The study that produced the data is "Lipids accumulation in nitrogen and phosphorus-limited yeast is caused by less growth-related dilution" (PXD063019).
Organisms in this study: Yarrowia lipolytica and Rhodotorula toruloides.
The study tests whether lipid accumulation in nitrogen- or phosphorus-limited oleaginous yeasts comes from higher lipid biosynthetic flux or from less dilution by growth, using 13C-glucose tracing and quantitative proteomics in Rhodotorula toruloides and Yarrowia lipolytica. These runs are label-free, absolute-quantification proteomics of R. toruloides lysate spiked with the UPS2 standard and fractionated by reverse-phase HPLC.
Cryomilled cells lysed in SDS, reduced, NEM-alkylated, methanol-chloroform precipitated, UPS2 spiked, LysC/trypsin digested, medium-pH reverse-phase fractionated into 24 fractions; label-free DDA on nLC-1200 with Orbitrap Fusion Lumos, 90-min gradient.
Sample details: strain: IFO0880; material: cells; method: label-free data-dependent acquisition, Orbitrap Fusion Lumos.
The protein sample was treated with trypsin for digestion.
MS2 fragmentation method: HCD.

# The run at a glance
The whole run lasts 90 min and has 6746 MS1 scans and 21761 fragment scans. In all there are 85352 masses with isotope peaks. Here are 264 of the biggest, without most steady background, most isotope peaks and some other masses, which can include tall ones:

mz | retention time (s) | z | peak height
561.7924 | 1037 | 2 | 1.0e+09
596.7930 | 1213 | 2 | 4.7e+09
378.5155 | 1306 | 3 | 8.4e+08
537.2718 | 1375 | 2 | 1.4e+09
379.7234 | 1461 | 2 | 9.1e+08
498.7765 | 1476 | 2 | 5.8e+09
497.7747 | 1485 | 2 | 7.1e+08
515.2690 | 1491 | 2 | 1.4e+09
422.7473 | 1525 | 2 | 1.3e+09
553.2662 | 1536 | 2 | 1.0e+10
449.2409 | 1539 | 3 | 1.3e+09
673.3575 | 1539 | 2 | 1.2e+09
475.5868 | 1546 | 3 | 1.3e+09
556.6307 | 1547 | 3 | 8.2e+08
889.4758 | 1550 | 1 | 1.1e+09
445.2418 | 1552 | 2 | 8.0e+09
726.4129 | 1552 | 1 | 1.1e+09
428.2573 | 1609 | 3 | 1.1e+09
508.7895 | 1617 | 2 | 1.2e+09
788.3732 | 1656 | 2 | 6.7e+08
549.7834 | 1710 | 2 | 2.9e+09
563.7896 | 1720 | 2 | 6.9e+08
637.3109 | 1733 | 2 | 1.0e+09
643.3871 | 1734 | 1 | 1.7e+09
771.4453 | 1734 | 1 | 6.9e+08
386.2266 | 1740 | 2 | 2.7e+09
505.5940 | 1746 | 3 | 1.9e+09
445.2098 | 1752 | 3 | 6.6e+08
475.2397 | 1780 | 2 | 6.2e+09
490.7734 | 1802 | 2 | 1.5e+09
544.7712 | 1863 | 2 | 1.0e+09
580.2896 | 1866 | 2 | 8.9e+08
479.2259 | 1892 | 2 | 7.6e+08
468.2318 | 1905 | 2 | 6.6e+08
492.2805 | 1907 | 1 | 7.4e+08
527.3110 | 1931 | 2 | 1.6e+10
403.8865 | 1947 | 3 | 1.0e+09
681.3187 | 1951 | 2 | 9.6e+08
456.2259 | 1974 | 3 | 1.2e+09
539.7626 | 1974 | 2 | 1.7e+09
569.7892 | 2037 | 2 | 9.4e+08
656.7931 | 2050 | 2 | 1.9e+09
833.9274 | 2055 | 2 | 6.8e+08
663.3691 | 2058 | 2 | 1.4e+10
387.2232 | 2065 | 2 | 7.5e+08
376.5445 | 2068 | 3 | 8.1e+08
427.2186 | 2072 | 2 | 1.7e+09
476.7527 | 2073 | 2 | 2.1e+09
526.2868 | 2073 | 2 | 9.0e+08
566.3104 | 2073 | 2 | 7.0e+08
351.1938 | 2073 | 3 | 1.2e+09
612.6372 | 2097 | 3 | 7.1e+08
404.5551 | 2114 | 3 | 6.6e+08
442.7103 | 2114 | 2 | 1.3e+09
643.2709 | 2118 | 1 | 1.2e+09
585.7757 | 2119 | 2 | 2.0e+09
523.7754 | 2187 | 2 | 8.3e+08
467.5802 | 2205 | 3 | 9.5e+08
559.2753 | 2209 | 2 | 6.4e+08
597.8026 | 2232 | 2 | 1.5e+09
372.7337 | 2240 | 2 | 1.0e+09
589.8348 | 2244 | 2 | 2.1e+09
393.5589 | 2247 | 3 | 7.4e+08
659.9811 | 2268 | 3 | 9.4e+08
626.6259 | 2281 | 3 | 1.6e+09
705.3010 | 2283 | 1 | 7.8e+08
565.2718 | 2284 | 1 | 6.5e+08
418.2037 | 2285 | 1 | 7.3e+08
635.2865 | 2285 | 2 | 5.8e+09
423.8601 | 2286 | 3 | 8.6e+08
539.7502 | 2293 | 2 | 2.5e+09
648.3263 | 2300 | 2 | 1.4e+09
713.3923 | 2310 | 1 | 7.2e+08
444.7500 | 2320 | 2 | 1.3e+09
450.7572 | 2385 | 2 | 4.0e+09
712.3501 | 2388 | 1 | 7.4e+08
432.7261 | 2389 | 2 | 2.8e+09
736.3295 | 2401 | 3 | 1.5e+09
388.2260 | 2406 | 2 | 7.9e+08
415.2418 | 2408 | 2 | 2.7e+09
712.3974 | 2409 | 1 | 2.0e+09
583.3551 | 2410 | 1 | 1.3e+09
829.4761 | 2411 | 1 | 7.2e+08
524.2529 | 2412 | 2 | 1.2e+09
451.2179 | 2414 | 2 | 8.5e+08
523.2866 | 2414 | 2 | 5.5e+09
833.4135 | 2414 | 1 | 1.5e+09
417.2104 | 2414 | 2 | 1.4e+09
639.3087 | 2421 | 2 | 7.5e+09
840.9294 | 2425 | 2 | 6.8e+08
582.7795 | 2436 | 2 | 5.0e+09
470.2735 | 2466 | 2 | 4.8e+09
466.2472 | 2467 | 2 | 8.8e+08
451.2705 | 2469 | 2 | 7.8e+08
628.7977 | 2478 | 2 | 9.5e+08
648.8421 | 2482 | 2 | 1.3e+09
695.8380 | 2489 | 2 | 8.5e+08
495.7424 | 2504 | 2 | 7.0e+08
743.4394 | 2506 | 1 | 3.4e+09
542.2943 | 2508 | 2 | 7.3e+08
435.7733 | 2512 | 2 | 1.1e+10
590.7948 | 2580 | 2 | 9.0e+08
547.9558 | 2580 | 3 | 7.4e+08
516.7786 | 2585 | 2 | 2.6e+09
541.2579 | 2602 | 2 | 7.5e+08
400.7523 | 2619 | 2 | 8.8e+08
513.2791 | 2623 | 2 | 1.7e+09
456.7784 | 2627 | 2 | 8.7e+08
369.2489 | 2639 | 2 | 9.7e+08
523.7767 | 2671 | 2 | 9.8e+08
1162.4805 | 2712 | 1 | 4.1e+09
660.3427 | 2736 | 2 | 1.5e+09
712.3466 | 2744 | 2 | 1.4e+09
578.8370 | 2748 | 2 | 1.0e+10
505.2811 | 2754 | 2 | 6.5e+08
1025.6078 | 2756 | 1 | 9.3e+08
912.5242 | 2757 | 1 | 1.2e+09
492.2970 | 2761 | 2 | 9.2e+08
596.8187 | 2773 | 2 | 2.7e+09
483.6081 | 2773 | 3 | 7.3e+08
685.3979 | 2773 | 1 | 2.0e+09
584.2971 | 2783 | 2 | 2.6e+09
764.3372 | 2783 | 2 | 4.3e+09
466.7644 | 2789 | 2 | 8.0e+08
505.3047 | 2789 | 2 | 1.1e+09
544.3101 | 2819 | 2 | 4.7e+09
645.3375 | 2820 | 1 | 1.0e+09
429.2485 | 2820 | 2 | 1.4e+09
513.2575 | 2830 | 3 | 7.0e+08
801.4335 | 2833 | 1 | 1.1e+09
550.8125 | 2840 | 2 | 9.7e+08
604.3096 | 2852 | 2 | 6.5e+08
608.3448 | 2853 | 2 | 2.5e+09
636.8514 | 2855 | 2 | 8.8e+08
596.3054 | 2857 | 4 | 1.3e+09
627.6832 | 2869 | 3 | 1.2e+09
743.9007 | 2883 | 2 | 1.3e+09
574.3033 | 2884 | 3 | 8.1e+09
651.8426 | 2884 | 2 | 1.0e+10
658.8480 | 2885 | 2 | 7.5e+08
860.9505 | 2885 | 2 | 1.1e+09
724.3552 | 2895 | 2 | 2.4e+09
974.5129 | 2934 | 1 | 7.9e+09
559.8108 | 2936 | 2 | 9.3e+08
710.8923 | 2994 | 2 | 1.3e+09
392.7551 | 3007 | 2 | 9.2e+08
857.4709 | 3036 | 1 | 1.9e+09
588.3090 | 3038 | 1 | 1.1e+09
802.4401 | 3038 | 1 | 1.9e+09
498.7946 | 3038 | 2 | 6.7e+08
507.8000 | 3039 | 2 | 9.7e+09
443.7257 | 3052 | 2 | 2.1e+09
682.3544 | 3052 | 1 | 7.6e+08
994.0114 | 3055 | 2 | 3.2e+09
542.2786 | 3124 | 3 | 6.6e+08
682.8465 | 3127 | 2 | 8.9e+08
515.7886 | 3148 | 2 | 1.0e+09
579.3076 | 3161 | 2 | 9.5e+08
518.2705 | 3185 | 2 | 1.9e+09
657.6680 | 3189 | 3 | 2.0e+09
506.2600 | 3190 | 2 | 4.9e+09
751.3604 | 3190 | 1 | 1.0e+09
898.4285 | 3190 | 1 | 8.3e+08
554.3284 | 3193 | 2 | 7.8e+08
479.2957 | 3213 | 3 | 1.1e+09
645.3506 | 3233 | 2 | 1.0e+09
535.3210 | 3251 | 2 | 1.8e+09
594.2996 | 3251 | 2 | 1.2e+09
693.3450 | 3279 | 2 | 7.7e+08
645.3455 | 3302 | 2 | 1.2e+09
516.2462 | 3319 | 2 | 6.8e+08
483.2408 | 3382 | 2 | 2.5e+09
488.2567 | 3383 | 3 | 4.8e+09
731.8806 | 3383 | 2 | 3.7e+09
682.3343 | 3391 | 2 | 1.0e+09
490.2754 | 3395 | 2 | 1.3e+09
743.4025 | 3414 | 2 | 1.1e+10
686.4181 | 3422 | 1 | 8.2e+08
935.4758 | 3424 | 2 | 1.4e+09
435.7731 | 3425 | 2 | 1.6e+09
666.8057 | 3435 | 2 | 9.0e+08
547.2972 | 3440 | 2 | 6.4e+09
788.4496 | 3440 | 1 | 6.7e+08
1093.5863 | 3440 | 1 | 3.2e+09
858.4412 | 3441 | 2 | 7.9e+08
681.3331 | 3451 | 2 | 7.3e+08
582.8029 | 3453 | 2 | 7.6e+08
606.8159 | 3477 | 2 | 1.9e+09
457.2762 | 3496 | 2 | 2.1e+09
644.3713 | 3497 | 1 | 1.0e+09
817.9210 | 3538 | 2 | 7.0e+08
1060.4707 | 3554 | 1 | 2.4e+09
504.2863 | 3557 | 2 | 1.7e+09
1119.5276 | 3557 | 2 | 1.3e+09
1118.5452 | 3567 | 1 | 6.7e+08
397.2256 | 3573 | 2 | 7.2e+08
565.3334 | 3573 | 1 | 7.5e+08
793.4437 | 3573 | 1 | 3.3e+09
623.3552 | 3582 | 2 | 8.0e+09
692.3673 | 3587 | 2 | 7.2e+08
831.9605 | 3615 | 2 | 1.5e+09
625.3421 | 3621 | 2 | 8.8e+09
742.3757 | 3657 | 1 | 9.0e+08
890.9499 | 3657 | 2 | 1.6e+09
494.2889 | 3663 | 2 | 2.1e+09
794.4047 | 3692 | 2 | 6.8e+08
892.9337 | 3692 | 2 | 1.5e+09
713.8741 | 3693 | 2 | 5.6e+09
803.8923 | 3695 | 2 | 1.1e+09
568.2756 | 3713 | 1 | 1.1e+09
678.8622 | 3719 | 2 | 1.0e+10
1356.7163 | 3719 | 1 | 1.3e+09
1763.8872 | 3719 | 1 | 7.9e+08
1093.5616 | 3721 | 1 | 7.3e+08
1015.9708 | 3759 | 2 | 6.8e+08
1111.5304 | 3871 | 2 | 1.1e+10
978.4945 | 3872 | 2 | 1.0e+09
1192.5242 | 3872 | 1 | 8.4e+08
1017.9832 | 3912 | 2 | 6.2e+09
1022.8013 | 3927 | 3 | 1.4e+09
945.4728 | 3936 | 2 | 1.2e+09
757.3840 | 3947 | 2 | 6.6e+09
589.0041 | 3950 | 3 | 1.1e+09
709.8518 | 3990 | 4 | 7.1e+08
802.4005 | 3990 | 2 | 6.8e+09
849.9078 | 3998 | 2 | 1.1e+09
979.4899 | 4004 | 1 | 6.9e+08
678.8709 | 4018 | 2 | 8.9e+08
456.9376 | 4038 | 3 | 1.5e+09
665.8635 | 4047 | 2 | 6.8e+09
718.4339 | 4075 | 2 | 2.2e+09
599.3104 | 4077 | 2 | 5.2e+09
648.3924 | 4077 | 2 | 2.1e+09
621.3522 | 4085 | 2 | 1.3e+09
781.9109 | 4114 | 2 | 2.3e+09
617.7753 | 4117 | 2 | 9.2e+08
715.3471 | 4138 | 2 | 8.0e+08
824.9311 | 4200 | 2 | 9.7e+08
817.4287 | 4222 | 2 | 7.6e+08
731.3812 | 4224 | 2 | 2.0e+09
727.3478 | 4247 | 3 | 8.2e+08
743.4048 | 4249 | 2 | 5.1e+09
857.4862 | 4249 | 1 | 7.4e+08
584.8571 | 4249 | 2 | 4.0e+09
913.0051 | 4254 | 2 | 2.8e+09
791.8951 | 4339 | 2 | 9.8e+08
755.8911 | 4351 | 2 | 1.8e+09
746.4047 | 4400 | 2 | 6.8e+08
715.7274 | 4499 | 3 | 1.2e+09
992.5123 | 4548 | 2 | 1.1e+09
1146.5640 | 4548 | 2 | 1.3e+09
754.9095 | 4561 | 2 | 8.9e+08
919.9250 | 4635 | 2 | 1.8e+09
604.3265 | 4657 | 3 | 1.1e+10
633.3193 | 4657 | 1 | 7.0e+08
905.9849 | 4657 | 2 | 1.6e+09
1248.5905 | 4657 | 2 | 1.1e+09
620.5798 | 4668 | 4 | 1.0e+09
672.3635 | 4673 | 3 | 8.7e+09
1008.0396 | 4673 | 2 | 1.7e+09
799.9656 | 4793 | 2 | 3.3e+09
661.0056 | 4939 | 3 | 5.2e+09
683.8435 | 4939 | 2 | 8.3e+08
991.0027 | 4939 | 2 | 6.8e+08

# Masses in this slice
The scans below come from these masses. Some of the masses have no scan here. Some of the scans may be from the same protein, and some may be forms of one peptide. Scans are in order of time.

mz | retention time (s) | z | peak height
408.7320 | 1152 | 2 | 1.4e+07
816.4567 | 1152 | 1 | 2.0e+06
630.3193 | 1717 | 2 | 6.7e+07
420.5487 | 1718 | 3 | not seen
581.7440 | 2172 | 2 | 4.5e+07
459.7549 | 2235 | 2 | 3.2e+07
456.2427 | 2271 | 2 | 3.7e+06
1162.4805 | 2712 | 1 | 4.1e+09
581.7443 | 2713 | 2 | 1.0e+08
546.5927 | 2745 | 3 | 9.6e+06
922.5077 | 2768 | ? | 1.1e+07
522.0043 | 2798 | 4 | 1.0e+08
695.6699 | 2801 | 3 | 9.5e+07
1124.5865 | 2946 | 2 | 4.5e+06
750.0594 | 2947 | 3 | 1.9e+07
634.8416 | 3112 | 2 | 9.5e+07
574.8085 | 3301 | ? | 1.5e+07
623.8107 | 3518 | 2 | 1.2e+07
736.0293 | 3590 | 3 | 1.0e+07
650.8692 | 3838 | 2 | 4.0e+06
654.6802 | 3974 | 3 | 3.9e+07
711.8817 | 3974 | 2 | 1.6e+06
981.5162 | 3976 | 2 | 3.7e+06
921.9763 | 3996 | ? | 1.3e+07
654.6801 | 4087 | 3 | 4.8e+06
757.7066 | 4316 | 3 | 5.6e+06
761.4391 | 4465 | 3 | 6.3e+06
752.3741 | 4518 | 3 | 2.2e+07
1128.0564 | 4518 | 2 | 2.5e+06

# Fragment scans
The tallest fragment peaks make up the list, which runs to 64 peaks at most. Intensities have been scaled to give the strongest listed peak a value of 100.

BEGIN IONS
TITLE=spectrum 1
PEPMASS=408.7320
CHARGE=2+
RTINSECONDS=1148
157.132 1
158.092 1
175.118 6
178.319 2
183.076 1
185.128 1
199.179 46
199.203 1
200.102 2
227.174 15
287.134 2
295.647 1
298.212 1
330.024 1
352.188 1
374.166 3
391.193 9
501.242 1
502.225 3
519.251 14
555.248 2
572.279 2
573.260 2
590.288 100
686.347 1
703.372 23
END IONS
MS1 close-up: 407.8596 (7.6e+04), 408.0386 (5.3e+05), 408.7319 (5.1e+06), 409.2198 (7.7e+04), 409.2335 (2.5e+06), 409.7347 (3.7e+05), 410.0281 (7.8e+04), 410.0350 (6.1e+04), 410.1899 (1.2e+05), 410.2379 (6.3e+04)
Potential peptides:
1. LLAQSER: 0.99
Protein: BY PROTMAP: gi|647400917|emb|CDR46772.1| RHTO0S13e01486g1_1 [Rhodosporidium toruloides] (FGENESH: predicted gene_16.118, A0A0K3CV98)
Ion assignments:
157.132,int. LA-CO
158.092,y1-NH3
175.118,y1
185.128,int. LA
199.179,a2
200.102,int. AQ
227.174,b2
287.134,y2-NH3
295.647,y5++
298.212,b3
352.188,y6++
374.166,y3-NH3
391.193,y3
501.242,y4-H2O
502.225,y4-NH3
519.251,y4
572.279,y5-H2O
573.260,y5-NH3
590.288,y5
686.347,y6-NH3
703.372,y6

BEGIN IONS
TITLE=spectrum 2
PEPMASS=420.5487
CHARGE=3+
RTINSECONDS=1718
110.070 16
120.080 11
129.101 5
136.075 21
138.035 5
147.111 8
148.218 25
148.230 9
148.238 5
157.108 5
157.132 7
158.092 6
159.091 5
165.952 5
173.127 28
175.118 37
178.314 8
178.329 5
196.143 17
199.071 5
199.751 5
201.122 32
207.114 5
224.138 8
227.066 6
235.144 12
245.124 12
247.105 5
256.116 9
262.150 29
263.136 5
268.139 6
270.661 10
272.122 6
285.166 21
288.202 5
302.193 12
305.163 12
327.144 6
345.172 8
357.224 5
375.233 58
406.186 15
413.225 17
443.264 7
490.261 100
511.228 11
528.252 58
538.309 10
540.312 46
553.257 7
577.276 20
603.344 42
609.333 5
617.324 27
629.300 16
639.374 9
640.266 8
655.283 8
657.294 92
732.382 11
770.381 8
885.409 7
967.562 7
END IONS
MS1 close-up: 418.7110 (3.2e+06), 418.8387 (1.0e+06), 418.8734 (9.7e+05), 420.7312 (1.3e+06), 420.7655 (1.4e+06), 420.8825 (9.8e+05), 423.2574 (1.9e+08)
Potential peptides:
1. RQQDELDLSR: 0.99
Protein: BY PROTMAP: gi|647400917|emb|CDR46772.1| RHTO0S13e01486g1_1 [Rhodosporidium toruloides] (FGENESH: predicted gene_16.118, A0A0K3CV98)
Ion assignments:
157.108,y1-H2O
158.092,y1-NH3
173.127,int. LS-CO
175.118,y1
201.122,int. LS
207.114,b3++
245.124,y2-NH3
256.116,b4-NH3++
262.150,y2
268.139,b2-NH3
285.166,b2
357.224,y3-H2O
375.233,y3
413.225,b3
490.261,y4
511.228,b4-NH3
528.252,b4
603.344,y5
629.300,a5
640.266,b5-NH3
657.294,b5
732.382,y6
770.381,b6
885.409,b7

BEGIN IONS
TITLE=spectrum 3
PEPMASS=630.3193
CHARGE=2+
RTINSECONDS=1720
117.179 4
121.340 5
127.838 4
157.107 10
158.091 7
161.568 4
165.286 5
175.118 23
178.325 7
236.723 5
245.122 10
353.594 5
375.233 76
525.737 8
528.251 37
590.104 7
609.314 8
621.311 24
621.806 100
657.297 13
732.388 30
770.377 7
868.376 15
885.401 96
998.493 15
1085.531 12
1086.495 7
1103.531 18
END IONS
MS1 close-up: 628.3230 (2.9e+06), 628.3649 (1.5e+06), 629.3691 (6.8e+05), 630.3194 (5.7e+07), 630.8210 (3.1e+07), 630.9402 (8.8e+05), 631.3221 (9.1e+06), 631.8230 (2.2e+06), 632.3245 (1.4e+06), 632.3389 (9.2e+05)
The same neutral mass as scan 2, in a different charge state and at about the same time. The peaks in common include scan 2's b4, b5, b6, b7, y1, y3 and y6.
Potential peptides:
1. RQQDELDLSR: 0.99
Protein: BY PROTMAP: gi|647400917|emb|CDR46772.1| RHTO0S13e01486g1_1 [Rhodosporidium toruloides] (FGENESH: predicted gene_16.118, A0A0K3CV98)
Ion assignments:
157.107,y1-H2O
158.091,y1-NH3
175.118,y1
245.122,y2-NH3
375.233,y3
528.251,b4
621.311,precursor-H2O++
621.806,precursor-NH3++
657.297,b5
732.388,y6
770.377,b6
868.376,b7-NH3
885.401,b7
998.493,b8
1085.531,b9
1086.495,y9-NH3
1103.531,y9

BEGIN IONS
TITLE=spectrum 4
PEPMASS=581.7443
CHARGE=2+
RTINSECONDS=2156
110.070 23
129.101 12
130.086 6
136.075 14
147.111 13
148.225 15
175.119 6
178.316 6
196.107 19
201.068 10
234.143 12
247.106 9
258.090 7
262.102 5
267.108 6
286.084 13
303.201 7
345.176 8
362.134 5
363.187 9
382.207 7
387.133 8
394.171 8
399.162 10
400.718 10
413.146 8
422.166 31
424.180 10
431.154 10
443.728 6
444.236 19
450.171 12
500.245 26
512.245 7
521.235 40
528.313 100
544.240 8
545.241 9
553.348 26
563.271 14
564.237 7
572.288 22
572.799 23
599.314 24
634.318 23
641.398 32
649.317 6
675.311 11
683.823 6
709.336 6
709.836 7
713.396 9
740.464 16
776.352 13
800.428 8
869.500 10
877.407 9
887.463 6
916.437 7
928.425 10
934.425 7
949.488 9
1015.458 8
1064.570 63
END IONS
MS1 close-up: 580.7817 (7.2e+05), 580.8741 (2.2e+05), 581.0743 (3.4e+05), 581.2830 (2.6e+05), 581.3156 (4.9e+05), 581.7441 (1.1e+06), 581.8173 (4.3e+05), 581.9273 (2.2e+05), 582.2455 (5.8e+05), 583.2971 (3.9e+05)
Potential peptides:
1. C[Nethylmaleimide]GTTYLHNE: 0.99
Protein: BY PROTMAP: gi|472583611|gb|EMS21244.1| small subunit ribosomal protein S27Ae [Rhodosporidium toruloides NP11] gi|647396970|emb|CDR39730.1| RHTO0S04e08350g1_1 [Rhodosporidium toruloides] (FGENESH: predicted gene_1.339, A0A0K3C6J0)
Ion assignments:
110.070,imm(H)
136.075,imm(Y)
201.068,a1
258.090,a2
262.102,y2
286.084,b2
387.133,b3
399.162,y3
512.245,y4
675.311,y5
776.352,y6
877.407,y7
934.425,y8

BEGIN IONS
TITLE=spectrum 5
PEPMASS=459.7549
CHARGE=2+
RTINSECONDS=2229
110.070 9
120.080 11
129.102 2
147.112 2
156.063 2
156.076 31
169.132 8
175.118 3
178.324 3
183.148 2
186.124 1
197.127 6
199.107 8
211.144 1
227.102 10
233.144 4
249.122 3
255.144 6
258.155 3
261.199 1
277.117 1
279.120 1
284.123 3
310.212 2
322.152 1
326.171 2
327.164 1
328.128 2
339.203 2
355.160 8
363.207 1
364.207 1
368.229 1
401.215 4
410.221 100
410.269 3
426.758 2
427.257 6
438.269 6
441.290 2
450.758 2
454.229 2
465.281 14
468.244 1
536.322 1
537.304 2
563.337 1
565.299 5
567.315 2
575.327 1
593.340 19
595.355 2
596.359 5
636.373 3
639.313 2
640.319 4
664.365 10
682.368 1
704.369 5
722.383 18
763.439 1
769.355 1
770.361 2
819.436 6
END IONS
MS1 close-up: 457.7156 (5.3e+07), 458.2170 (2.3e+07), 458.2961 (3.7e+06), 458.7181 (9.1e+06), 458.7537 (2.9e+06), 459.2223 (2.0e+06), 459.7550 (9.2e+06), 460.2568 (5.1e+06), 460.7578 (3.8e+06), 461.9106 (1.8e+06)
Potential peptides:
1. VPEGAPLVH: 0.99
Protein: BY PROTMAP: gi|472582786|gb|EMS20457.1| DNA-binding protein [Rhodosporidium toruloides NP11] gi|647402043|emb|CDR48350.1| RHTO0S17e01750g1_1 [Rhodosporidium toruloides] (FGENESH: predicted gene_13.74, A0A0K3CN33)
Ion assignments:
110.070,imm(H)
156.076,y1
169.132,a2
183.148,int. PL-CO
197.127,b2
199.107,int. PE-CO
211.144,int. PL
227.102,int. PE
233.144,y4++
255.144,y2
284.123,int. PEG
310.212,int. PLV
326.171,b3
339.203,int. GAPL
355.160,int. PEGA
368.229,y3
401.215,y8-H2O++
410.221,y8++
454.229,b5
465.281,y4
536.322,y5
565.299,int. PEGAPL
593.340,y6
636.373,a7
664.365,b7
704.369,y7-H2O
722.383,y7
763.439,b8
819.436,y8

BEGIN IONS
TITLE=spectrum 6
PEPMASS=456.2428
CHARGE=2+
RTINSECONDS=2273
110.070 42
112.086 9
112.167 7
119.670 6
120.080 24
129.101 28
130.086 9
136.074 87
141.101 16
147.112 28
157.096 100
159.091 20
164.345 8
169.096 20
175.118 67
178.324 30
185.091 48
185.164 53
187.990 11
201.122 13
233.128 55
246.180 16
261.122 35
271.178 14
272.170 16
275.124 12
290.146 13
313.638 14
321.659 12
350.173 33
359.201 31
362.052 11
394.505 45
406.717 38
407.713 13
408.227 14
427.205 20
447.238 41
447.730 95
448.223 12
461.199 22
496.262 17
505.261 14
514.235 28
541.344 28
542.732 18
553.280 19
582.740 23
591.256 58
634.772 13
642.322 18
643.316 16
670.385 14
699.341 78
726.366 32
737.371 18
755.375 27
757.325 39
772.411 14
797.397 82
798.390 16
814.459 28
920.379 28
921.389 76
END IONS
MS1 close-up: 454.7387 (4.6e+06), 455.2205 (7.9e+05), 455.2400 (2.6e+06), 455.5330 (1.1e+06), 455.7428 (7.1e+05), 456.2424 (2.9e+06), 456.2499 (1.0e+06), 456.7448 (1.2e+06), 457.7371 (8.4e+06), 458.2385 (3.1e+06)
Potential peptides: no peptide assigned

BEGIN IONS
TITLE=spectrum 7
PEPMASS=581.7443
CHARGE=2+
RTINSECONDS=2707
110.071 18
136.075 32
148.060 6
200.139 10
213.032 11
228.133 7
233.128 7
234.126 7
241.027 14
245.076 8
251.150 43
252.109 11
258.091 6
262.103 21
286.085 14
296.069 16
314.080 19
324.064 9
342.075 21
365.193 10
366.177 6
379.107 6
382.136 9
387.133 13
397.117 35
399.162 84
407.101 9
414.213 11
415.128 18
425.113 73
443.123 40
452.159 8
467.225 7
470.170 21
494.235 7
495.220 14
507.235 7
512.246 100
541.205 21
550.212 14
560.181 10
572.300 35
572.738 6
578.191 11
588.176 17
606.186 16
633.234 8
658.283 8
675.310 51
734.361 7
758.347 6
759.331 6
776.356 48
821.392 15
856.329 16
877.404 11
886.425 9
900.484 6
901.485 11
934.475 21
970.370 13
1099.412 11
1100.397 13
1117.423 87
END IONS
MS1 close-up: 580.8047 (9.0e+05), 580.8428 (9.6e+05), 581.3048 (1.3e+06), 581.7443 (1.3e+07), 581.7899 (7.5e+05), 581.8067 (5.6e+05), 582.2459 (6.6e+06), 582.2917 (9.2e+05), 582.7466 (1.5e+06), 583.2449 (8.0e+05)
The same precursor as scan 4, but 9 min later. The peaks in common include that scan's b2, b3, y2, y3, y4, y5, y6 and y7.
Potential peptides:
1. C[Nethylmaleimide]GTTYLHNE: 0.99
Protein: BY PROTMAP: gi|472583611|gb|EMS21244.1| small subunit ribosomal protein S27Ae [Rhodosporidium toruloides NP11] gi|647396970|emb|CDR39730.1| RHTO0S04e08350g1_1 [Rhodosporidium toruloides] (FGENESH: predicted gene_1.339, A0A0K3C6J0)
Ion assignments:
110.071,imm(H)
136.075,imm(Y)
148.060,y1
245.076,y2-NH3
251.150,int. LH
252.109,int. HN
258.091,a2
262.103,y2
286.085,b2
365.193,int. LHN
382.136,y3-NH3
387.133,b3
399.162,y3
414.213,int. YLH
470.170,b4-H2O
494.235,y4-H2O
495.220,y4-NH3
512.246,y4
572.738,precursor-H2O++
633.234,b5-H2O
658.283,y5-NH3
675.310,y5
758.347,y6-H2O
759.331,y6-NH3
776.356,y6
877.404,y7

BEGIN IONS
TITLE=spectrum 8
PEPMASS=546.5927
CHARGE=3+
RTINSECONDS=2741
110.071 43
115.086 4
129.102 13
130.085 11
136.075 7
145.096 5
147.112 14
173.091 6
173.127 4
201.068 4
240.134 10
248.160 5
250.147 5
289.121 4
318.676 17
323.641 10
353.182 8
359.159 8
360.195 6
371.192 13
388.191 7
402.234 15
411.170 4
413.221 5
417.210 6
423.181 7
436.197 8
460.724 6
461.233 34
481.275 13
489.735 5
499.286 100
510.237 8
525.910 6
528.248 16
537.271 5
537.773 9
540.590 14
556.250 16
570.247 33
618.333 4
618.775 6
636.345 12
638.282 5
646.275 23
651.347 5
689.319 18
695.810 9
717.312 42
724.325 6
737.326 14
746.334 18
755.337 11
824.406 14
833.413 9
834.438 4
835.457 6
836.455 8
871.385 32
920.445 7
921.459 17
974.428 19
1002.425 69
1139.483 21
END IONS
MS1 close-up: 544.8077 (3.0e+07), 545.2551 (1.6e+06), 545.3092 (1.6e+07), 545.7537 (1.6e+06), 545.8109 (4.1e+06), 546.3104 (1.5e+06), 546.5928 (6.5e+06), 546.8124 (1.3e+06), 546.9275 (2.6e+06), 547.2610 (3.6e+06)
Potential peptides:
1. C[Nethylmaleimide]RFNAPGMHPPGTK: 0.99
Protein: BY PROTMAP: gi|472582361|gb|EMS20053.1| CCCH zinc finger DNA binding protein [Rhodosporidium toruloides NP11] gi|647400265|emb|CDR45576.1| RHTO0S11e02146g1_1 [Rhodosporidium toruloides] (FGENESH: predicted gene_3.77, A0A0K3CB51)
Ion assignments:
110.071,imm(H)
129.102,y1-H2O
130.085,y1-NH3
147.112,y1
201.068,a1
248.160,y2
250.147,y5++
318.676,y6++
323.641,b4++
353.182,int. PPGT
359.159,b5++
402.234,y4
423.181,int. PGMH
436.197,b7++
461.233,y9++
481.275,y5-H2O
499.286,y5
540.590,precursor-H2O+++
570.247,b9++
618.333,y6-H2O
618.775,b10++
636.345,y6
646.275,b4
689.319,a5
695.810,b12++
717.312,b5
737.326,b13-H2O++
746.334,b13++
824.406,y8
871.385,b7
921.459,y9
974.428,a8
1002.425,b8
1139.483,b9

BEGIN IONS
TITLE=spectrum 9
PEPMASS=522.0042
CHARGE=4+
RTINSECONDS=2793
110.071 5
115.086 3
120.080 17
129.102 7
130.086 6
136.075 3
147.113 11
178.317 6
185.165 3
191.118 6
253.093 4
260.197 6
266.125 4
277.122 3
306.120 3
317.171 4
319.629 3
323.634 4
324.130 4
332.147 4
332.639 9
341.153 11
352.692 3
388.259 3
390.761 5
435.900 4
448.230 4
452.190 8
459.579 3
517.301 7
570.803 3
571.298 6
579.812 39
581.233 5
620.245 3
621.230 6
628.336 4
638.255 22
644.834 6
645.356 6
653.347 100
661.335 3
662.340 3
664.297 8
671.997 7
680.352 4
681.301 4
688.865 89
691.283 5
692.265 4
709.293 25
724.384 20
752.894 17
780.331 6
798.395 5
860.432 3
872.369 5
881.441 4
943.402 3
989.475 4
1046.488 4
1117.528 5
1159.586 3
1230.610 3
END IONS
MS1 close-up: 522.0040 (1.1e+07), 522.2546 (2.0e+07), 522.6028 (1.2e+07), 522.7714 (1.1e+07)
Potential peptides:
1. ADHQEGAAFDRELQEQLK: 0.99
Protein: BY PROTMAP: gi|647400917|emb|CDR46772.1| RHTO0S13e01486g1_1 [Rhodosporidium toruloides] (FGENESH: predicted gene_16.118, A0A0K3CV98)
Ion assignments:
110.071,imm(H)
120.080,imm(F)
129.102,y1-H2O
130.086,y1-NH3
147.113,y1
253.093,int. DH
260.197,y2
266.125,int. HQ
306.120,b3-H2O
319.629,b6++
324.130,b3
388.259,y3
435.900,y10+++
452.190,b4
459.579,y11+++
517.301,y4
570.803,y9-H2O++
571.298,y9-NH3++
579.812,y9++
581.233,b5
620.245,b6-H2O
621.230,b6-NH3
628.336,y5-NH3
638.255,b6
644.834,y10-NH3++
645.356,y5
653.347,y10++
671.997,y17+++
680.352,y11-NH3++
681.301,a7
688.865,y11++
691.283,b7-H2O
692.265,b7-NH3
709.293,b7
724.384,y12++
752.894,y13++
780.331,b8
881.441,y15++

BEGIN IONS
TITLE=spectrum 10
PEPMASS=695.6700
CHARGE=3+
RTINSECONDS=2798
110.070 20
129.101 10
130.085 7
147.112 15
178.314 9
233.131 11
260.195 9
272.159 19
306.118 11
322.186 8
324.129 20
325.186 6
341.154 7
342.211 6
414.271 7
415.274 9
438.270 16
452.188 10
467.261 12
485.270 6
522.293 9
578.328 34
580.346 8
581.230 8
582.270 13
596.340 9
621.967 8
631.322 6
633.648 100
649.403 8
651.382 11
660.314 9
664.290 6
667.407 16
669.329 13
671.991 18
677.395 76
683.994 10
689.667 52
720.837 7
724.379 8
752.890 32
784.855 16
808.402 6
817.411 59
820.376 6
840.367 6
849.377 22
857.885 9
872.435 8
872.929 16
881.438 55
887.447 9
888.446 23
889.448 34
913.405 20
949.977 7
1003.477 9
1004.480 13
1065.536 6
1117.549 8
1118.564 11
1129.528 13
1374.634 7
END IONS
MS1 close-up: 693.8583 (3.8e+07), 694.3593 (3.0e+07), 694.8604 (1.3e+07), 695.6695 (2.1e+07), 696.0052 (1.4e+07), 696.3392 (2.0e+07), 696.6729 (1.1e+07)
The same neutral mass as scan 9, at another charge and at about the same time. Recurring here: that scan's b4, b5, y1, y2, y12++, y13++, y15++ and y17+++.
Potential peptides:
1. ADHQEGAAFDRELQEQLK: 0.99
Protein: BY PROTMAP: gi|647400917|emb|CDR46772.1| RHTO0S13e01486g1_1 [Rhodosporidium toruloides] (FGENESH: predicted gene_16.118, A0A0K3CV98)
Ion assignments:
110.070,imm(H)
129.101,y1-H2O
130.085,y1-NH3
147.112,y1
260.195,y2
306.118,b3-H2O
324.129,b3
452.188,b4
522.293,y8++
581.230,b5
633.648,y16+++
664.290,b12++
671.991,y17+++
689.667,precursor-H2O+++
724.379,y12++
752.890,y13++
784.855,b14++
808.402,y14-H2O++
817.411,y14++
840.367,b15-H2O++
849.377,b15++
872.435,y15-H2O++
872.929,y15-NH3++
881.438,y15++
913.405,b16++
949.977,y16++

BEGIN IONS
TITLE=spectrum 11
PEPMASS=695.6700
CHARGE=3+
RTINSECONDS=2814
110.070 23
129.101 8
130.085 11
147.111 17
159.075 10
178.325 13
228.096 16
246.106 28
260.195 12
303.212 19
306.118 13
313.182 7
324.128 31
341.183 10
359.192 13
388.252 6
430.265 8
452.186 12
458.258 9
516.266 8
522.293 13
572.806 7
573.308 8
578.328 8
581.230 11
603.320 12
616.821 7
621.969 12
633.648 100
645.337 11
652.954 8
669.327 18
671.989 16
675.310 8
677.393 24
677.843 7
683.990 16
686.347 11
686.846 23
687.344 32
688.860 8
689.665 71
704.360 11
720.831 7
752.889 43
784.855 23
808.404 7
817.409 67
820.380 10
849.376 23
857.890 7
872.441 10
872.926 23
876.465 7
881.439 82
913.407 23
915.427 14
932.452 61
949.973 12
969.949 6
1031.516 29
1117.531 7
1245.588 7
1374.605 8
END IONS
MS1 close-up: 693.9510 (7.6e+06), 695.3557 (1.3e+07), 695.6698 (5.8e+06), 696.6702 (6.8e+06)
The same precursor as scan 10 and at about the same time. Recurring here: that scan's y2, y8++, y13++, y14++, y15++, y16++, y16+++ and y17+++.
Potential peptides:
1. ADHQEGAAFDRELQEQLK: 0.99
Protein: BY PROTMAP: gi|647400917|emb|CDR46772.1| RHTO0S13e01486g1_1 [Rhodosporidium toruloides] (FGENESH: predicted gene_16.118, A0A0K3CV98)
Ion assignments:
110.070,imm(H)
129.101,y1-H2O
130.085,y1-NH3
147.111,y1
159.075,a2
260.195,y2
306.118,b3-H2O
324.128,b3
388.252,y3
452.186,b4
522.293,y8++
581.230,b5
633.648,y16+++
671.989,y17+++
688.860,y11++
689.665,precursor-H2O+++
720.831,b13++
752.889,y13++
784.855,b14++
808.404,y14-H2O++
817.409,y14++
849.376,b15++
872.441,y15-H2O++
872.926,y15-NH3++
881.439,y15++
913.407,b16++
949.973,y16++
969.949,b17++

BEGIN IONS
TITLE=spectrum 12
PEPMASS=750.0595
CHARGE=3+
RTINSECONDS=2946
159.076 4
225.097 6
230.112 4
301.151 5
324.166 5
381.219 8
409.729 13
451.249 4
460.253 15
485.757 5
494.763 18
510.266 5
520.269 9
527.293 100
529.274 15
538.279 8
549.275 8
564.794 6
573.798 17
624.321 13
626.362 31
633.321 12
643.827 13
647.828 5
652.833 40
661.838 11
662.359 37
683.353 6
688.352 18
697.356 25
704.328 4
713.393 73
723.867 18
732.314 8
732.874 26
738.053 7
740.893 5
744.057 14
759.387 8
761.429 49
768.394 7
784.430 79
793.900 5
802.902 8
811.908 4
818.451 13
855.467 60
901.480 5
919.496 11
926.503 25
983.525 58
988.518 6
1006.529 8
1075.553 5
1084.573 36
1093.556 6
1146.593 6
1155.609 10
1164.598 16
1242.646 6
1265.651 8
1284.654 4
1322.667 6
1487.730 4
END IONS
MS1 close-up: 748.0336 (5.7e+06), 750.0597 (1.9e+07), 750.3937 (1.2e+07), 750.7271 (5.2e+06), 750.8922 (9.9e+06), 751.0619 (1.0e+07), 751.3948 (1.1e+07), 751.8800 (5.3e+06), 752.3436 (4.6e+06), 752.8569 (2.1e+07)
Potential peptides:
1. HSVGPALVGTSSATGAAASVPTGPR: 0.99
Protein: FGENESH: predicted gene_9.175 protein (FGENESH: predicted gene_9.175, A0A0K3CJ51)
Ion assignments:
159.076,int. GT
225.097,b2
230.112,int. ATG
301.151,int. ATGA
324.166,b3
381.219,b8++
409.729,b9++
451.249,b10-H2O++
460.253,b10++
494.763,b11-H2O++
510.266,y5-NH3
527.293,y5
538.279,b12-H2O++
549.275,b6
573.798,b13-H2O++
624.321,b14-H2O++
626.362,y6
633.321,b14++
652.833,b15-H2O++
661.838,b15++
662.359,b7
688.352,b16-H2O++
697.356,b16++
713.393,y7
723.867,b17-H2O++
732.874,b17++
744.057,precursor-H2O+++
759.387,b18-H2O++
761.429,b8
768.394,b18++
784.430,y8
802.902,b19-H2O++
811.908,b19++
818.451,b9
855.467,y9
901.480,b10-H2O
919.496,b10
926.503,y10
983.525,y11
988.518,b11-H2O
1006.529,b11
1075.553,b12-H2O
1084.573,y12
1093.556,b12
1146.593,b13-H2O
1155.609,y13
1164.598,b13
1242.646,y14
1265.651,b14
1322.667,b15
1487.730,y17

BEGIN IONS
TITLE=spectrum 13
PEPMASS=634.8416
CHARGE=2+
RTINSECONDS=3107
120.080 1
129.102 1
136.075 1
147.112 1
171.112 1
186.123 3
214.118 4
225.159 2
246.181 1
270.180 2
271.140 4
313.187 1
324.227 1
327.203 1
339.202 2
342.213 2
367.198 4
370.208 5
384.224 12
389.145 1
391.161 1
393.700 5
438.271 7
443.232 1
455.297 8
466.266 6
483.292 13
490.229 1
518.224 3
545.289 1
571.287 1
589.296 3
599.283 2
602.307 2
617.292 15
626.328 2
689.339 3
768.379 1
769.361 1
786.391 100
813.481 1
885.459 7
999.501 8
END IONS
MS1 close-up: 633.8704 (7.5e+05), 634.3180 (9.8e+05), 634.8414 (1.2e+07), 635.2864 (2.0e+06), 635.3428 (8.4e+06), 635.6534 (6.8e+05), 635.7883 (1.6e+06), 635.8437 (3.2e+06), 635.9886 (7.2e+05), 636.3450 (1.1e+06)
Potential peptides:
1. LGVNVPSGPAAMR: 0.99
Protein: FGENESH: predicted gene_9.175 protein (FGENESH: predicted gene_9.175, A0A0K3CJ51)
Ion assignments:
171.112,b2
186.123,int. VN-CO
214.118,int. VN
270.180,b3
271.140,int. GVN
313.187,int. VNV
367.198,b4-NH3
370.208,int. GVNV
384.224,b4
393.700,y8++
443.232,y9++
455.297,a5
466.266,b5-NH3
483.292,b5
545.289,y5
602.307,y6
626.328,precursor-NH3++
689.339,y7
768.379,y8-H2O
769.361,y8-NH3
786.391,y8
885.459,y9
999.501,y10

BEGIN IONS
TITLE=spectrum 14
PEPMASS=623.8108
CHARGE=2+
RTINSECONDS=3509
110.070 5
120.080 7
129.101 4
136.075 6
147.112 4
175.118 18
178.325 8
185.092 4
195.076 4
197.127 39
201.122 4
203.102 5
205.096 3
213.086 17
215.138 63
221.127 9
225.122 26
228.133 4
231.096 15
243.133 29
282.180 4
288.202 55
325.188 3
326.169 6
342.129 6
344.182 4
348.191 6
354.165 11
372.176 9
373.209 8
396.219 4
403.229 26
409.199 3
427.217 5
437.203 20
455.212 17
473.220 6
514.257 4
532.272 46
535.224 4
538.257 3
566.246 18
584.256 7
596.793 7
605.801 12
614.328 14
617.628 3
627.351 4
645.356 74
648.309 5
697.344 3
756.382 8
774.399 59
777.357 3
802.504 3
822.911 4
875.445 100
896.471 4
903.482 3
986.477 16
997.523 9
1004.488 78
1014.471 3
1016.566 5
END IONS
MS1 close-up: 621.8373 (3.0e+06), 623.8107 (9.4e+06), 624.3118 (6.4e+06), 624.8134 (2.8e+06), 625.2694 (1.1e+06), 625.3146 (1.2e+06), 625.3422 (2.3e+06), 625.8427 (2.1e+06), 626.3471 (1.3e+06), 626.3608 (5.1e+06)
Potential peptides:
1. ELETELEDLR: 0.99
Protein: BY PROTMAP: gi|472582361|gb|EMS20053.1| CCCH zinc finger DNA binding protein [Rhodosporidium toruloides NP11] gi|647400265|emb|CDR45576.1| RHTO0S11e02146g1_1 [Rhodosporidium toruloides] (FGENESH: predicted gene_3.77, A0A0K3CB51)
Ion assignments:
175.118,y1
203.102,int. ET-CO
213.086,int. ET-H2O
215.138,a2
225.122,b2-H2O
231.096,int. ET
243.133,b2
288.202,y2
344.182,a3
354.165,b3-H2O
372.176,b3
403.229,y3
455.212,b4-H2O
473.220,b4
514.257,y4-H2O
532.272,y4
584.256,b5-H2O
627.351,y5-H2O
645.356,y5
697.344,b6-H2O
756.382,y6-H2O
774.399,y6
875.445,y7
986.477,y8-H2O
1004.488,y8

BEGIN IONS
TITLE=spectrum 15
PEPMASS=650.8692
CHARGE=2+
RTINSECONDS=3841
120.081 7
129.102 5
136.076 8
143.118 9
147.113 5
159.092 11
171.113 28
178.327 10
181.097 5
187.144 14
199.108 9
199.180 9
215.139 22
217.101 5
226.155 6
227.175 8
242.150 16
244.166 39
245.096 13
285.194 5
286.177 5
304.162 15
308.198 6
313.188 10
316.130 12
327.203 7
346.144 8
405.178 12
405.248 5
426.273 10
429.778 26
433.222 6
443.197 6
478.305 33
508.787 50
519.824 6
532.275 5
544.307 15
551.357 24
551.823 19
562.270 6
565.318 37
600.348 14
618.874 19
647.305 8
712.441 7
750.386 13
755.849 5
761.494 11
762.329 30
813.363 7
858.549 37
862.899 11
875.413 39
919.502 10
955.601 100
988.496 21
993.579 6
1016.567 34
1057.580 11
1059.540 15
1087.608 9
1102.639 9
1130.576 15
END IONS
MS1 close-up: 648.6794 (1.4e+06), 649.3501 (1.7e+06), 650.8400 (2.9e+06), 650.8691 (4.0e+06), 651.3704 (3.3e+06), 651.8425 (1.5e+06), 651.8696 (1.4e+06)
Potential peptides:
1. TPM[Oxidation]PPPLPPLPK: 0.99
Protein: FGENESH: predicted gene_9.175 protein (FGENESH: predicted gene_9.175, A0A0K3CJ51)
Ion assignments:
129.102,y1-H2O
147.113,y1
171.113,a2
181.097,b2-H2O
199.108,b2
217.101,int. PM[Oxidation]-CO
226.155,y2-H2O
244.166,y2
245.096,int. PM[Oxidation]
308.198,int. PPL
346.144,b3
405.248,int. PPPL
429.778,y8++
443.197,b4
478.305,y9++
519.824,y10-CH4SO++
551.357,y5
551.823,y10++
600.348,y11++
618.874,precursor-CH4SO++
750.386,b7
761.494,y7
858.549,y8
955.601,y9
993.579,b10-CH4SO
1057.580,b10
1102.639,y10
Probably co-isolated: VAAALIDDLDER, charge 2, m/z 650.84; its peaks: b3 242.150, y2 304.162, b4 313.188, b5 426.273, y4 532.275, y5 647.305, y6 762.329, y7 875.413, y8 988.496, y9 1059.540, y10 1130.576

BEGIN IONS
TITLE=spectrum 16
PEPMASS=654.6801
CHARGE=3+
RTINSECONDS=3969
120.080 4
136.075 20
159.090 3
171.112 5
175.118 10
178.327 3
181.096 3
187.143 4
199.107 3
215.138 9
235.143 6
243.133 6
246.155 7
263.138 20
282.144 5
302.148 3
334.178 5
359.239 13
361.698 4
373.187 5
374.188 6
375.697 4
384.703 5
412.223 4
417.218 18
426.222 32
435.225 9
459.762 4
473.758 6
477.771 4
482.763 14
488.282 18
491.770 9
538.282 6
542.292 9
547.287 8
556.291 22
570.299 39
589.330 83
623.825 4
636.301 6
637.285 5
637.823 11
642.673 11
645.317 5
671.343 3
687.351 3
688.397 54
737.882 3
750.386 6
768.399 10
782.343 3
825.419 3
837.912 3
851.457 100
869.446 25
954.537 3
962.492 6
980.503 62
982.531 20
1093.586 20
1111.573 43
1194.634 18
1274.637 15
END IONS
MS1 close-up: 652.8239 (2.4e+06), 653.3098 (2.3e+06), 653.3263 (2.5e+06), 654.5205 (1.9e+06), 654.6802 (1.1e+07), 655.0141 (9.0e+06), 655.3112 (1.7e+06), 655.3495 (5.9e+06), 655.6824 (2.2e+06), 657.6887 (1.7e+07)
Potential peptides:
1. LRDGQPTTLEYVTELAR: 0.99
Protein: Beta-lactamase-like protein (FGENESH: predicted gene_2.3, A0A0K3C7Z1)
Ion assignments:
136.075,imm(Y)
171.112,int. PT-CO
175.118,y1
181.096,int. PT-H2O
187.143,int. TL-CO
199.107,int. PT
215.138,int. TL
235.143,int. YV-CO
243.133,int. LE
246.155,y2
263.138,int. YV
334.178,b6++
359.239,y3
375.697,b7-H2O++
384.703,b7++
426.222,b8-H2O++
435.225,b8++
482.763,b9-H2O++
488.282,y4
491.770,b9++
556.291,b10++
570.299,b5
589.330,y5
637.823,b11++
687.351,b12++
688.397,y6
737.882,b13++
750.386,b7-H2O
768.399,b7
837.912,y15-H2O++
851.457,y7
869.446,b8
954.537,a9
962.492,y8-H2O
980.503,y8
982.531,b9
1093.586,y9
1111.573,b10
1194.634,y10
1274.637,b11

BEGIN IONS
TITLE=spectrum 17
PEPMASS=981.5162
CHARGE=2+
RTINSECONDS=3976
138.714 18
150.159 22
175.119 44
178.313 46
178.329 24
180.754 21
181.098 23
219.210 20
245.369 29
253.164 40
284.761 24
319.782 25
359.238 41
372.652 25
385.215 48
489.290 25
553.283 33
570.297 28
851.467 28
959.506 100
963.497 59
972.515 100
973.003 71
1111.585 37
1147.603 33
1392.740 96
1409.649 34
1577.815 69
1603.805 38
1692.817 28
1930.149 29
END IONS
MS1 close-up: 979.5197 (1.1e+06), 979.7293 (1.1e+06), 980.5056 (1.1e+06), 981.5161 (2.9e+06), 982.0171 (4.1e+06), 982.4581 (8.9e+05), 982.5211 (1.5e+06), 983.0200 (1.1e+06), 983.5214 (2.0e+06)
Same neutral mass as scan 16, at another charge and at about the same time. The peaks in common include scan 16's b5, b10, y1, y3 and y7.
Potential peptides:
1. LRDGQPTTLEYVTELAR: 0.90
Protein: Beta-lactamase-like protein (FGENESH: predicted gene_2.3, A0A0K3C7Z1)
Ion assignments:
175.119,y1
253.164,b2-NH3
359.238,y3
385.215,b3
553.283,b5-NH3
570.297,b5
851.467,y7
963.497,y8-NH3
972.515,precursor-H2O++
973.003,precursor-NH3++
1111.585,b10
1392.740,y12
1577.815,y14
1603.805,b14
1692.817,y15

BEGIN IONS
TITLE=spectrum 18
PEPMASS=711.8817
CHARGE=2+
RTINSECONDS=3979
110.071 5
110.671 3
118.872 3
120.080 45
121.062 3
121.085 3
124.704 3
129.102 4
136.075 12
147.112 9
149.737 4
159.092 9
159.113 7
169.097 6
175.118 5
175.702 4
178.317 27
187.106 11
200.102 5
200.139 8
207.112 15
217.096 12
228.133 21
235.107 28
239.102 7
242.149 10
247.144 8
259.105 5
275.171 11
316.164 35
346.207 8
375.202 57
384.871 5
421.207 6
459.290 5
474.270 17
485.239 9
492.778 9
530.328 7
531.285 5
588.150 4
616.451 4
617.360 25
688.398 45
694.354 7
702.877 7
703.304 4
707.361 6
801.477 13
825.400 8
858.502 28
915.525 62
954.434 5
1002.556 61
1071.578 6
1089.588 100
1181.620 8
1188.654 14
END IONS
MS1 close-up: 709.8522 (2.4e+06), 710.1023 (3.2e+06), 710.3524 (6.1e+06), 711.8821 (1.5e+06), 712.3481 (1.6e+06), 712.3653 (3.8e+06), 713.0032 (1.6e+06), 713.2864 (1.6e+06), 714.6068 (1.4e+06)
Potential peptides:
1. FSVSSGGLASALAGAK: 0.99
Protein: alpha,alpha-trehalose-phosphate synthase (UDP-forming) (AAT19DRAFT_11389, A0A2S9ZWM2)
Ion assignments:
120.080,imm(F)
121.085,imm(F) M+1
129.102,y1-H2O
147.112,y1
159.113,int. SV-CO
169.097,int. SV-H2O
187.106,int. SV
200.102,int. AGA
200.139,y2-H2O
207.112,a2
217.096,b2-H2O
228.133,int. GGL
235.107,b2
242.149,int. GLA
275.171,y3
316.164,b3-H2O
346.207,y4
421.207,b4
459.290,y5
492.778,y12-H2O++
530.328,y6
617.360,y7
688.398,y8
702.877,precursor-H2O++
801.477,y9
858.502,y10
915.525,y11
1002.556,y12
1071.578,y13-H2O
1089.588,y13
1188.654,y14

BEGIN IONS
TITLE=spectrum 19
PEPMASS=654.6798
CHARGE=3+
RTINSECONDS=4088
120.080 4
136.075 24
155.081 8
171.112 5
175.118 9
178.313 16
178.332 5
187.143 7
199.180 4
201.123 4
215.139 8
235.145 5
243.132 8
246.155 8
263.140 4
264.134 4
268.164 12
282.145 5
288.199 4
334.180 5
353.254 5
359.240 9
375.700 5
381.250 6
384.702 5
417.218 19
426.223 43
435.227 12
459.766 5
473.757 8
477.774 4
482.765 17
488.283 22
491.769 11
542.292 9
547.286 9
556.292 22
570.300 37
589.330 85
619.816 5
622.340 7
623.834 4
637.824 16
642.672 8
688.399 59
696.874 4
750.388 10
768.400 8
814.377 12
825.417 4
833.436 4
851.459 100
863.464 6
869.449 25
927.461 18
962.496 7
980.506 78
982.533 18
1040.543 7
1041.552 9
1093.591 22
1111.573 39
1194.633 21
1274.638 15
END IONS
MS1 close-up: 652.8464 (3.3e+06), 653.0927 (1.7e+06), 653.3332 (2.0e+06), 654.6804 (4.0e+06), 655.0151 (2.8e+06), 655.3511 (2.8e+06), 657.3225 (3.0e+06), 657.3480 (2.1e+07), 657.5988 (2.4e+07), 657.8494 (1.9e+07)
The same neutral mass as scan 17, at another charge, but 2 min later. Shared peaks include that scan's b5, b10, y1, y3 and y7.
Potential peptides:
1. LRDGQPTTLEYVTELAR: 0.99
Protein: Beta-lactamase-like protein (FGENESH: predicted gene_2.3, A0A0K3C7Z1)
Ion assignments:
136.075,imm(Y)
175.118,y1
187.143,int. TL-CO
201.123,int. VT
215.139,int. TL
235.145,int. YV-CO
243.132,int. LE
246.155,y2
263.140,int. YV
334.180,b6++
359.240,y3
375.700,b7-H2O++
384.702,b7++
426.223,b8-H2O++
435.227,b8++
482.765,b9-H2O++
488.283,y4
491.769,b9++
547.286,b10-H2O++
556.292,b10++
570.300,b5
589.330,y5
637.824,b11++
688.399,y6
696.874,y12++
750.388,b7-H2O
768.400,b7
851.459,y7
869.449,b8
962.496,y8-H2O
980.506,y8
982.533,b9
1093.591,y9
1111.573,b10
1194.633,y10
1274.638,b11

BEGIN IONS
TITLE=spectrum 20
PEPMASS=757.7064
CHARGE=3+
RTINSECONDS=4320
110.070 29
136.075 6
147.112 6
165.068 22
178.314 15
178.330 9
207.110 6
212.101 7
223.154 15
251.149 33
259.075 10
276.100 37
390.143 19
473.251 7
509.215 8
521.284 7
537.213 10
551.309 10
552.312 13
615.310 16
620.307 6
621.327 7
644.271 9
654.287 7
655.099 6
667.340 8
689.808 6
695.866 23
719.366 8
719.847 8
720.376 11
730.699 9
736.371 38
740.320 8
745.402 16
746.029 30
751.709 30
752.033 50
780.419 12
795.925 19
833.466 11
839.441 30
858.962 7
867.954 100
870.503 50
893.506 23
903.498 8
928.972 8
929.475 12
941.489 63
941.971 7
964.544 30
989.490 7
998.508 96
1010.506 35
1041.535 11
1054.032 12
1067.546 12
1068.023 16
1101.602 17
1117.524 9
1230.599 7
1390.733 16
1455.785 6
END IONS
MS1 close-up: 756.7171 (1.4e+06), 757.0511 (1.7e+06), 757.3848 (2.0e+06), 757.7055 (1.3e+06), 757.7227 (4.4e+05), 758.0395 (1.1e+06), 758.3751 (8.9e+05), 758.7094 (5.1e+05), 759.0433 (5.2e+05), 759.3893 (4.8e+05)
Potential peptides:
1. M[Oxidation]QNFGSTVSTTHALLDLYTR: 0.99
Protein: DASH complex subunit DUO1 (RHTO0S_19e03202g, A0A061BFE9)
Ion assignments:
110.070,imm(H)
136.075,imm(Y)
212.101,b2-CH4SO
259.075,b2-NH3
276.100,b2
390.143,b3
509.215,a4
537.213,b4
551.309,y9++
552.312,y4
654.287,b12++
667.340,y5
689.808,b13++
695.866,y12++
736.371,precursor-CH4SO+++
745.402,y13++
751.709,precursor-H2O+++
752.033,precursor-NH3+++
780.419,y6
795.925,y14++
839.441,y15++
867.954,y16++
893.506,y7
941.489,y17++
964.544,y8
998.508,y18++
1054.032,y19-NH3++
1101.602,y9
1390.733,y12

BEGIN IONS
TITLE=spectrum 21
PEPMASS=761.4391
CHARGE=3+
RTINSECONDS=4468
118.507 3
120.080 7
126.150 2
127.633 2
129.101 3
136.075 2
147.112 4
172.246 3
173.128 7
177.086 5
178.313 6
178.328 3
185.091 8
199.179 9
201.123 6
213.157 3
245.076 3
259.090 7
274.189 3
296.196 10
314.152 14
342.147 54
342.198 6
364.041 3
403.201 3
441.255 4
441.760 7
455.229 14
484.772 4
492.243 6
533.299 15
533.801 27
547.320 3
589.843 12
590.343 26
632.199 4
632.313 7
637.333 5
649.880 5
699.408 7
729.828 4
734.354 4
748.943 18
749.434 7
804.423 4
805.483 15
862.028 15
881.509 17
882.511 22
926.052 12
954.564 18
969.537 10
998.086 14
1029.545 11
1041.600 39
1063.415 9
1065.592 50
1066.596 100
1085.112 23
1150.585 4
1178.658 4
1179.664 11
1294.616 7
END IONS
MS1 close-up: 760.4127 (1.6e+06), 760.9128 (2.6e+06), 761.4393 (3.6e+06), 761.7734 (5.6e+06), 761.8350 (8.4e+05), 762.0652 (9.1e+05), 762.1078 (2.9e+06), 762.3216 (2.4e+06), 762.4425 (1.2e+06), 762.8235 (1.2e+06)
Potential peptides:
1. LSSSGQLIVVANRLPVTITADK: 0.99
Protein: alpha,alpha-trehalose-phosphate synthase (UDP-forming) (AAT19DRAFT_11389, A0A2S9ZWM2)
Ion assignments:
129.101,y1-H2O
147.112,y1
173.128,a2
201.123,b2
441.255,int. VANR
649.880,y12++
699.408,y13++
748.943,y14++
805.483,y15++
862.028,y16++
926.052,y17++
954.564,y18++
998.086,y19++
1041.600,y20++
1085.112,y21++

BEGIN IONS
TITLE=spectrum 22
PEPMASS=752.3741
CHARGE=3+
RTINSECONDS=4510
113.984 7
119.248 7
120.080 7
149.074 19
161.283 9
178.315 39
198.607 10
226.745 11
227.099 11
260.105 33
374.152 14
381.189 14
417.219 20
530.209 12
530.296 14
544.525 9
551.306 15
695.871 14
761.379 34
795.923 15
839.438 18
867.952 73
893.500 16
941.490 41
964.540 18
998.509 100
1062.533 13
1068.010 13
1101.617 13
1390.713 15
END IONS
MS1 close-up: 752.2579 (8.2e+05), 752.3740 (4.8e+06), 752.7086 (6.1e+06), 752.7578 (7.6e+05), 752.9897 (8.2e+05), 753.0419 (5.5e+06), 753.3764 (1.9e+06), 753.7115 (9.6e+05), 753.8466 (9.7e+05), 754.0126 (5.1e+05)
Compared with scan 20, the neutral mass is about 16.00 Da lighter. The peaks in common include that scan's y9++, y12, y12++, y14++, y15++, y16++, y17++ and y18++. Moved by the same mass: scan 20's b2 to 260.105, b3 to 374.152.
Potential peptides:
1. MQNFGSTVSTTHALLDLYTR: 0.99
Protein: DASH complex subunit DUO1 (RHTO0S_19e03202g, A0A061BFE9)
Ion assignments:
120.080,imm(F)
260.105,b2
374.152,b3
551.306,y9++
695.871,y12++
795.923,y14++
839.438,y15++
867.952,y16++
893.500,y7
941.490,y17++
964.540,y8
998.509,y18++
1062.533,y19++
1101.617,y9
1390.713,y12

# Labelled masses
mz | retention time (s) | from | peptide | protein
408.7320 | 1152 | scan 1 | LLAQSER | BY PROTMAP: gi|647400917|emb|CDR46772.1| RHTO0S13e01486g1_1 [Rhodosporidium toruloides] (A0A0K3CV98)
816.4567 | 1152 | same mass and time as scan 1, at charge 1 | LLAQSER | BY PROTMAP: gi|647400917|emb|CDR46772.1| RHTO0S13e01486g1_1 [Rhodosporidium toruloides] (A0A0K3CV98)
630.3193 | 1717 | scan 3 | RQQDELDLSR | BY PROTMAP: gi|647400917|emb|CDR46772.1| RHTO0S13e01486g1_1 [Rhodosporidium toruloides] (A0A0K3CV98)
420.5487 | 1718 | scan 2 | RQQDELDLSR | BY PROTMAP: gi|647400917|emb|CDR46772.1| RHTO0S13e01486g1_1 [Rhodosporidium toruloides] (A0A0K3CV98)
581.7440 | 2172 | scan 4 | C[Nethylmaleimide]GTTYLHNE | BY PROTMAP: gi|472583611|gb|EMS21244.1| small subunit ribosomal protein S27Ae [Rhodosporidium toruloides NP11] gi|647396970|emb|CDR39730.1| RHTO0S04e08350g1_1 [Rhodosporidium toruloides] (A0A0K3C6J0)
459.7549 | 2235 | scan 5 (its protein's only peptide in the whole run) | VPEGAPLVH | BY PROTMAP: gi|472582786|gb|EMS20457.1| DNA-binding protein [Rhodosporidium toruloides NP11] gi|647402043|emb|CDR48350.1| RHTO0S17e01750g1_1 [Rhodosporidium toruloides] (A0A0K3CN33) (rests on one peptide)
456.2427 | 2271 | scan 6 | unknown | -
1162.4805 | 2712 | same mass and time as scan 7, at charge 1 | C[Nethylmaleimide]GTTYLHNE | BY PROTMAP: gi|472583611|gb|EMS21244.1| small subunit ribosomal protein S27Ae [Rhodosporidium toruloides NP11] gi|647396970|emb|CDR39730.1| RHTO0S04e08350g1_1 [Rhodosporidium toruloides] (A0A0K3C6J0)
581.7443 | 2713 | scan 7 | C[Nethylmaleimide]GTTYLHNE | BY PROTMAP: gi|472583611|gb|EMS21244.1| small subunit ribosomal protein S27Ae [Rhodosporidium toruloides NP11] gi|647396970|emb|CDR39730.1| RHTO0S04e08350g1_1 [Rhodosporidium toruloides] (A0A0K3C6J0)
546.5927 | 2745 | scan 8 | C[Nethylmaleimide]RFNAPGMHPPGTK | BY PROTMAP: gi|472582361|gb|EMS20053.1| CCCH zinc finger DNA binding protein [Rhodosporidium toruloides NP11] gi|647400265|emb|CDR45576.1| RHTO0S11e02146g1_1 [Rhodosporidium toruloides] (A0A0K3CB51)
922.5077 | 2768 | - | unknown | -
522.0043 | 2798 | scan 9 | ADHQEGAAFDRELQEQLK | BY PROTMAP: gi|647400917|emb|CDR46772.1| RHTO0S13e01486g1_1 [Rhodosporidium toruloides] (A0A0K3CV98)
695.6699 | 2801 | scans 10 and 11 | ADHQEGAAFDRELQEQLK | BY PROTMAP: gi|647400917|emb|CDR46772.1| RHTO0S13e01486g1_1 [Rhodosporidium toruloides] (A0A0K3CV98)
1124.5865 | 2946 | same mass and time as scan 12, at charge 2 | HSVGPALVGTSSATGAAASVPTGPR | FGENESH: predicted gene_9.175 protein (A0A0K3CJ51)
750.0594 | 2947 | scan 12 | HSVGPALVGTSSATGAAASVPTGPR | FGENESH: predicted gene_9.175 protein (A0A0K3CJ51)
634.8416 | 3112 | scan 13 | LGVNVPSGPAAMR | FGENESH: predicted gene_9.175 protein (A0A0K3CJ51)
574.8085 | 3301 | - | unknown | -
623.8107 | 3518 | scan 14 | ELETELEDLR | BY PROTMAP: gi|472582361|gb|EMS20053.1| CCCH zinc finger DNA binding protein [Rhodosporidium toruloides NP11] gi|647400265|emb|CDR45576.1| RHTO0S11e02146g1_1 [Rhodosporidium toruloides] (A0A0K3CB51)
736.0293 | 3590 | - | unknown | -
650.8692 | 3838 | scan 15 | TPM[Oxidation]PPPLPPLPK | FGENESH: predicted gene_9.175 protein (A0A0K3CJ51)
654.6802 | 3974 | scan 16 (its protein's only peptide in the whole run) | LRDGQPTTLEYVTELAR | Beta-lactamase-like protein (A0A0K3C7Z1) (rests on one peptide)
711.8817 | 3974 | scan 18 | FSVSSGGLASALAGAK | alpha,alpha-trehalose-phosphate synthase (UDP-forming) (A0A2S9ZWM2)
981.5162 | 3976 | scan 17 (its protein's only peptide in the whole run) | LRDGQPTTLEYVTELAR | Beta-lactamase-like protein (A0A0K3C7Z1) (rests on one peptide)
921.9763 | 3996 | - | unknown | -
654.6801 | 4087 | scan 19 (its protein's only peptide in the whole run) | LRDGQPTTLEYVTELAR | Beta-lactamase-like protein (A0A0K3C7Z1) (rests on one peptide)
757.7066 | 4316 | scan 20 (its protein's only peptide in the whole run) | M[Oxidation]QNFGSTVSTTHALLDLYTR | DASH complex subunit DUO1 (A0A061BFE9) (rests on one peptide)
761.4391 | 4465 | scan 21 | LSSSGQLIVVANRLPVTITADK | alpha,alpha-trehalose-phosphate synthase (UDP-forming) (A0A2S9ZWM2)
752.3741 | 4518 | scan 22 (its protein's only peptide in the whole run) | MQNFGSTVSTTHALLDLYTR | DASH complex subunit DUO1 (A0A061BFE9) (rests on one peptide)
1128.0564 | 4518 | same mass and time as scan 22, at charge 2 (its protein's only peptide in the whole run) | MQNFGSTVSTTHALLDLYTR | DASH complex subunit DUO1 (A0A061BFE9) (rests on one peptide)

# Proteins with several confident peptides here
- Scans 1, 2, 3, 9, 10 and 11: 3 peptides of BY PROTMAP: gi|647400917|emb|CDR46772.1| RHTO0S13e01486g1_1 [Rhodosporidium toruloides] (FGENESH: predicted gene_16.118, A0A0K3CV98). These scans cover residues 94-100, 134-151 and 200-209 of its 404 residues.
- Scans 8 and 14: 2 peptides of BY PROTMAP: gi|472582361|gb|EMS20053.1| CCCH zinc finger DNA binding protein [Rhodosporidium toruloides NP11] gi|647400265|emb|CDR45576.1| RHTO0S11e02146g1_1 [Rhodosporidium toruloides] (FGENESH: predicted gene_3.77, A0A0K3CB51). These scans cover residues 49-58 and 430-443 of its 498 residues.
- Scans 12, 13 and 15: 3 peptides of FGENESH: predicted gene_9.175 protein (FGENESH: predicted gene_9.175, A0A0K3CJ51). These scans cover residues 245-281 and 380-392 of its 571 residues.
- Scans 18 and 21: 2 peptides of alpha,alpha-trehalose-phosphate synthase (UDP-forming) (AAT19DRAFT_11389, A0A2S9ZWM2). These scans cover residues 27-48 and 56-71 of its 576 residues.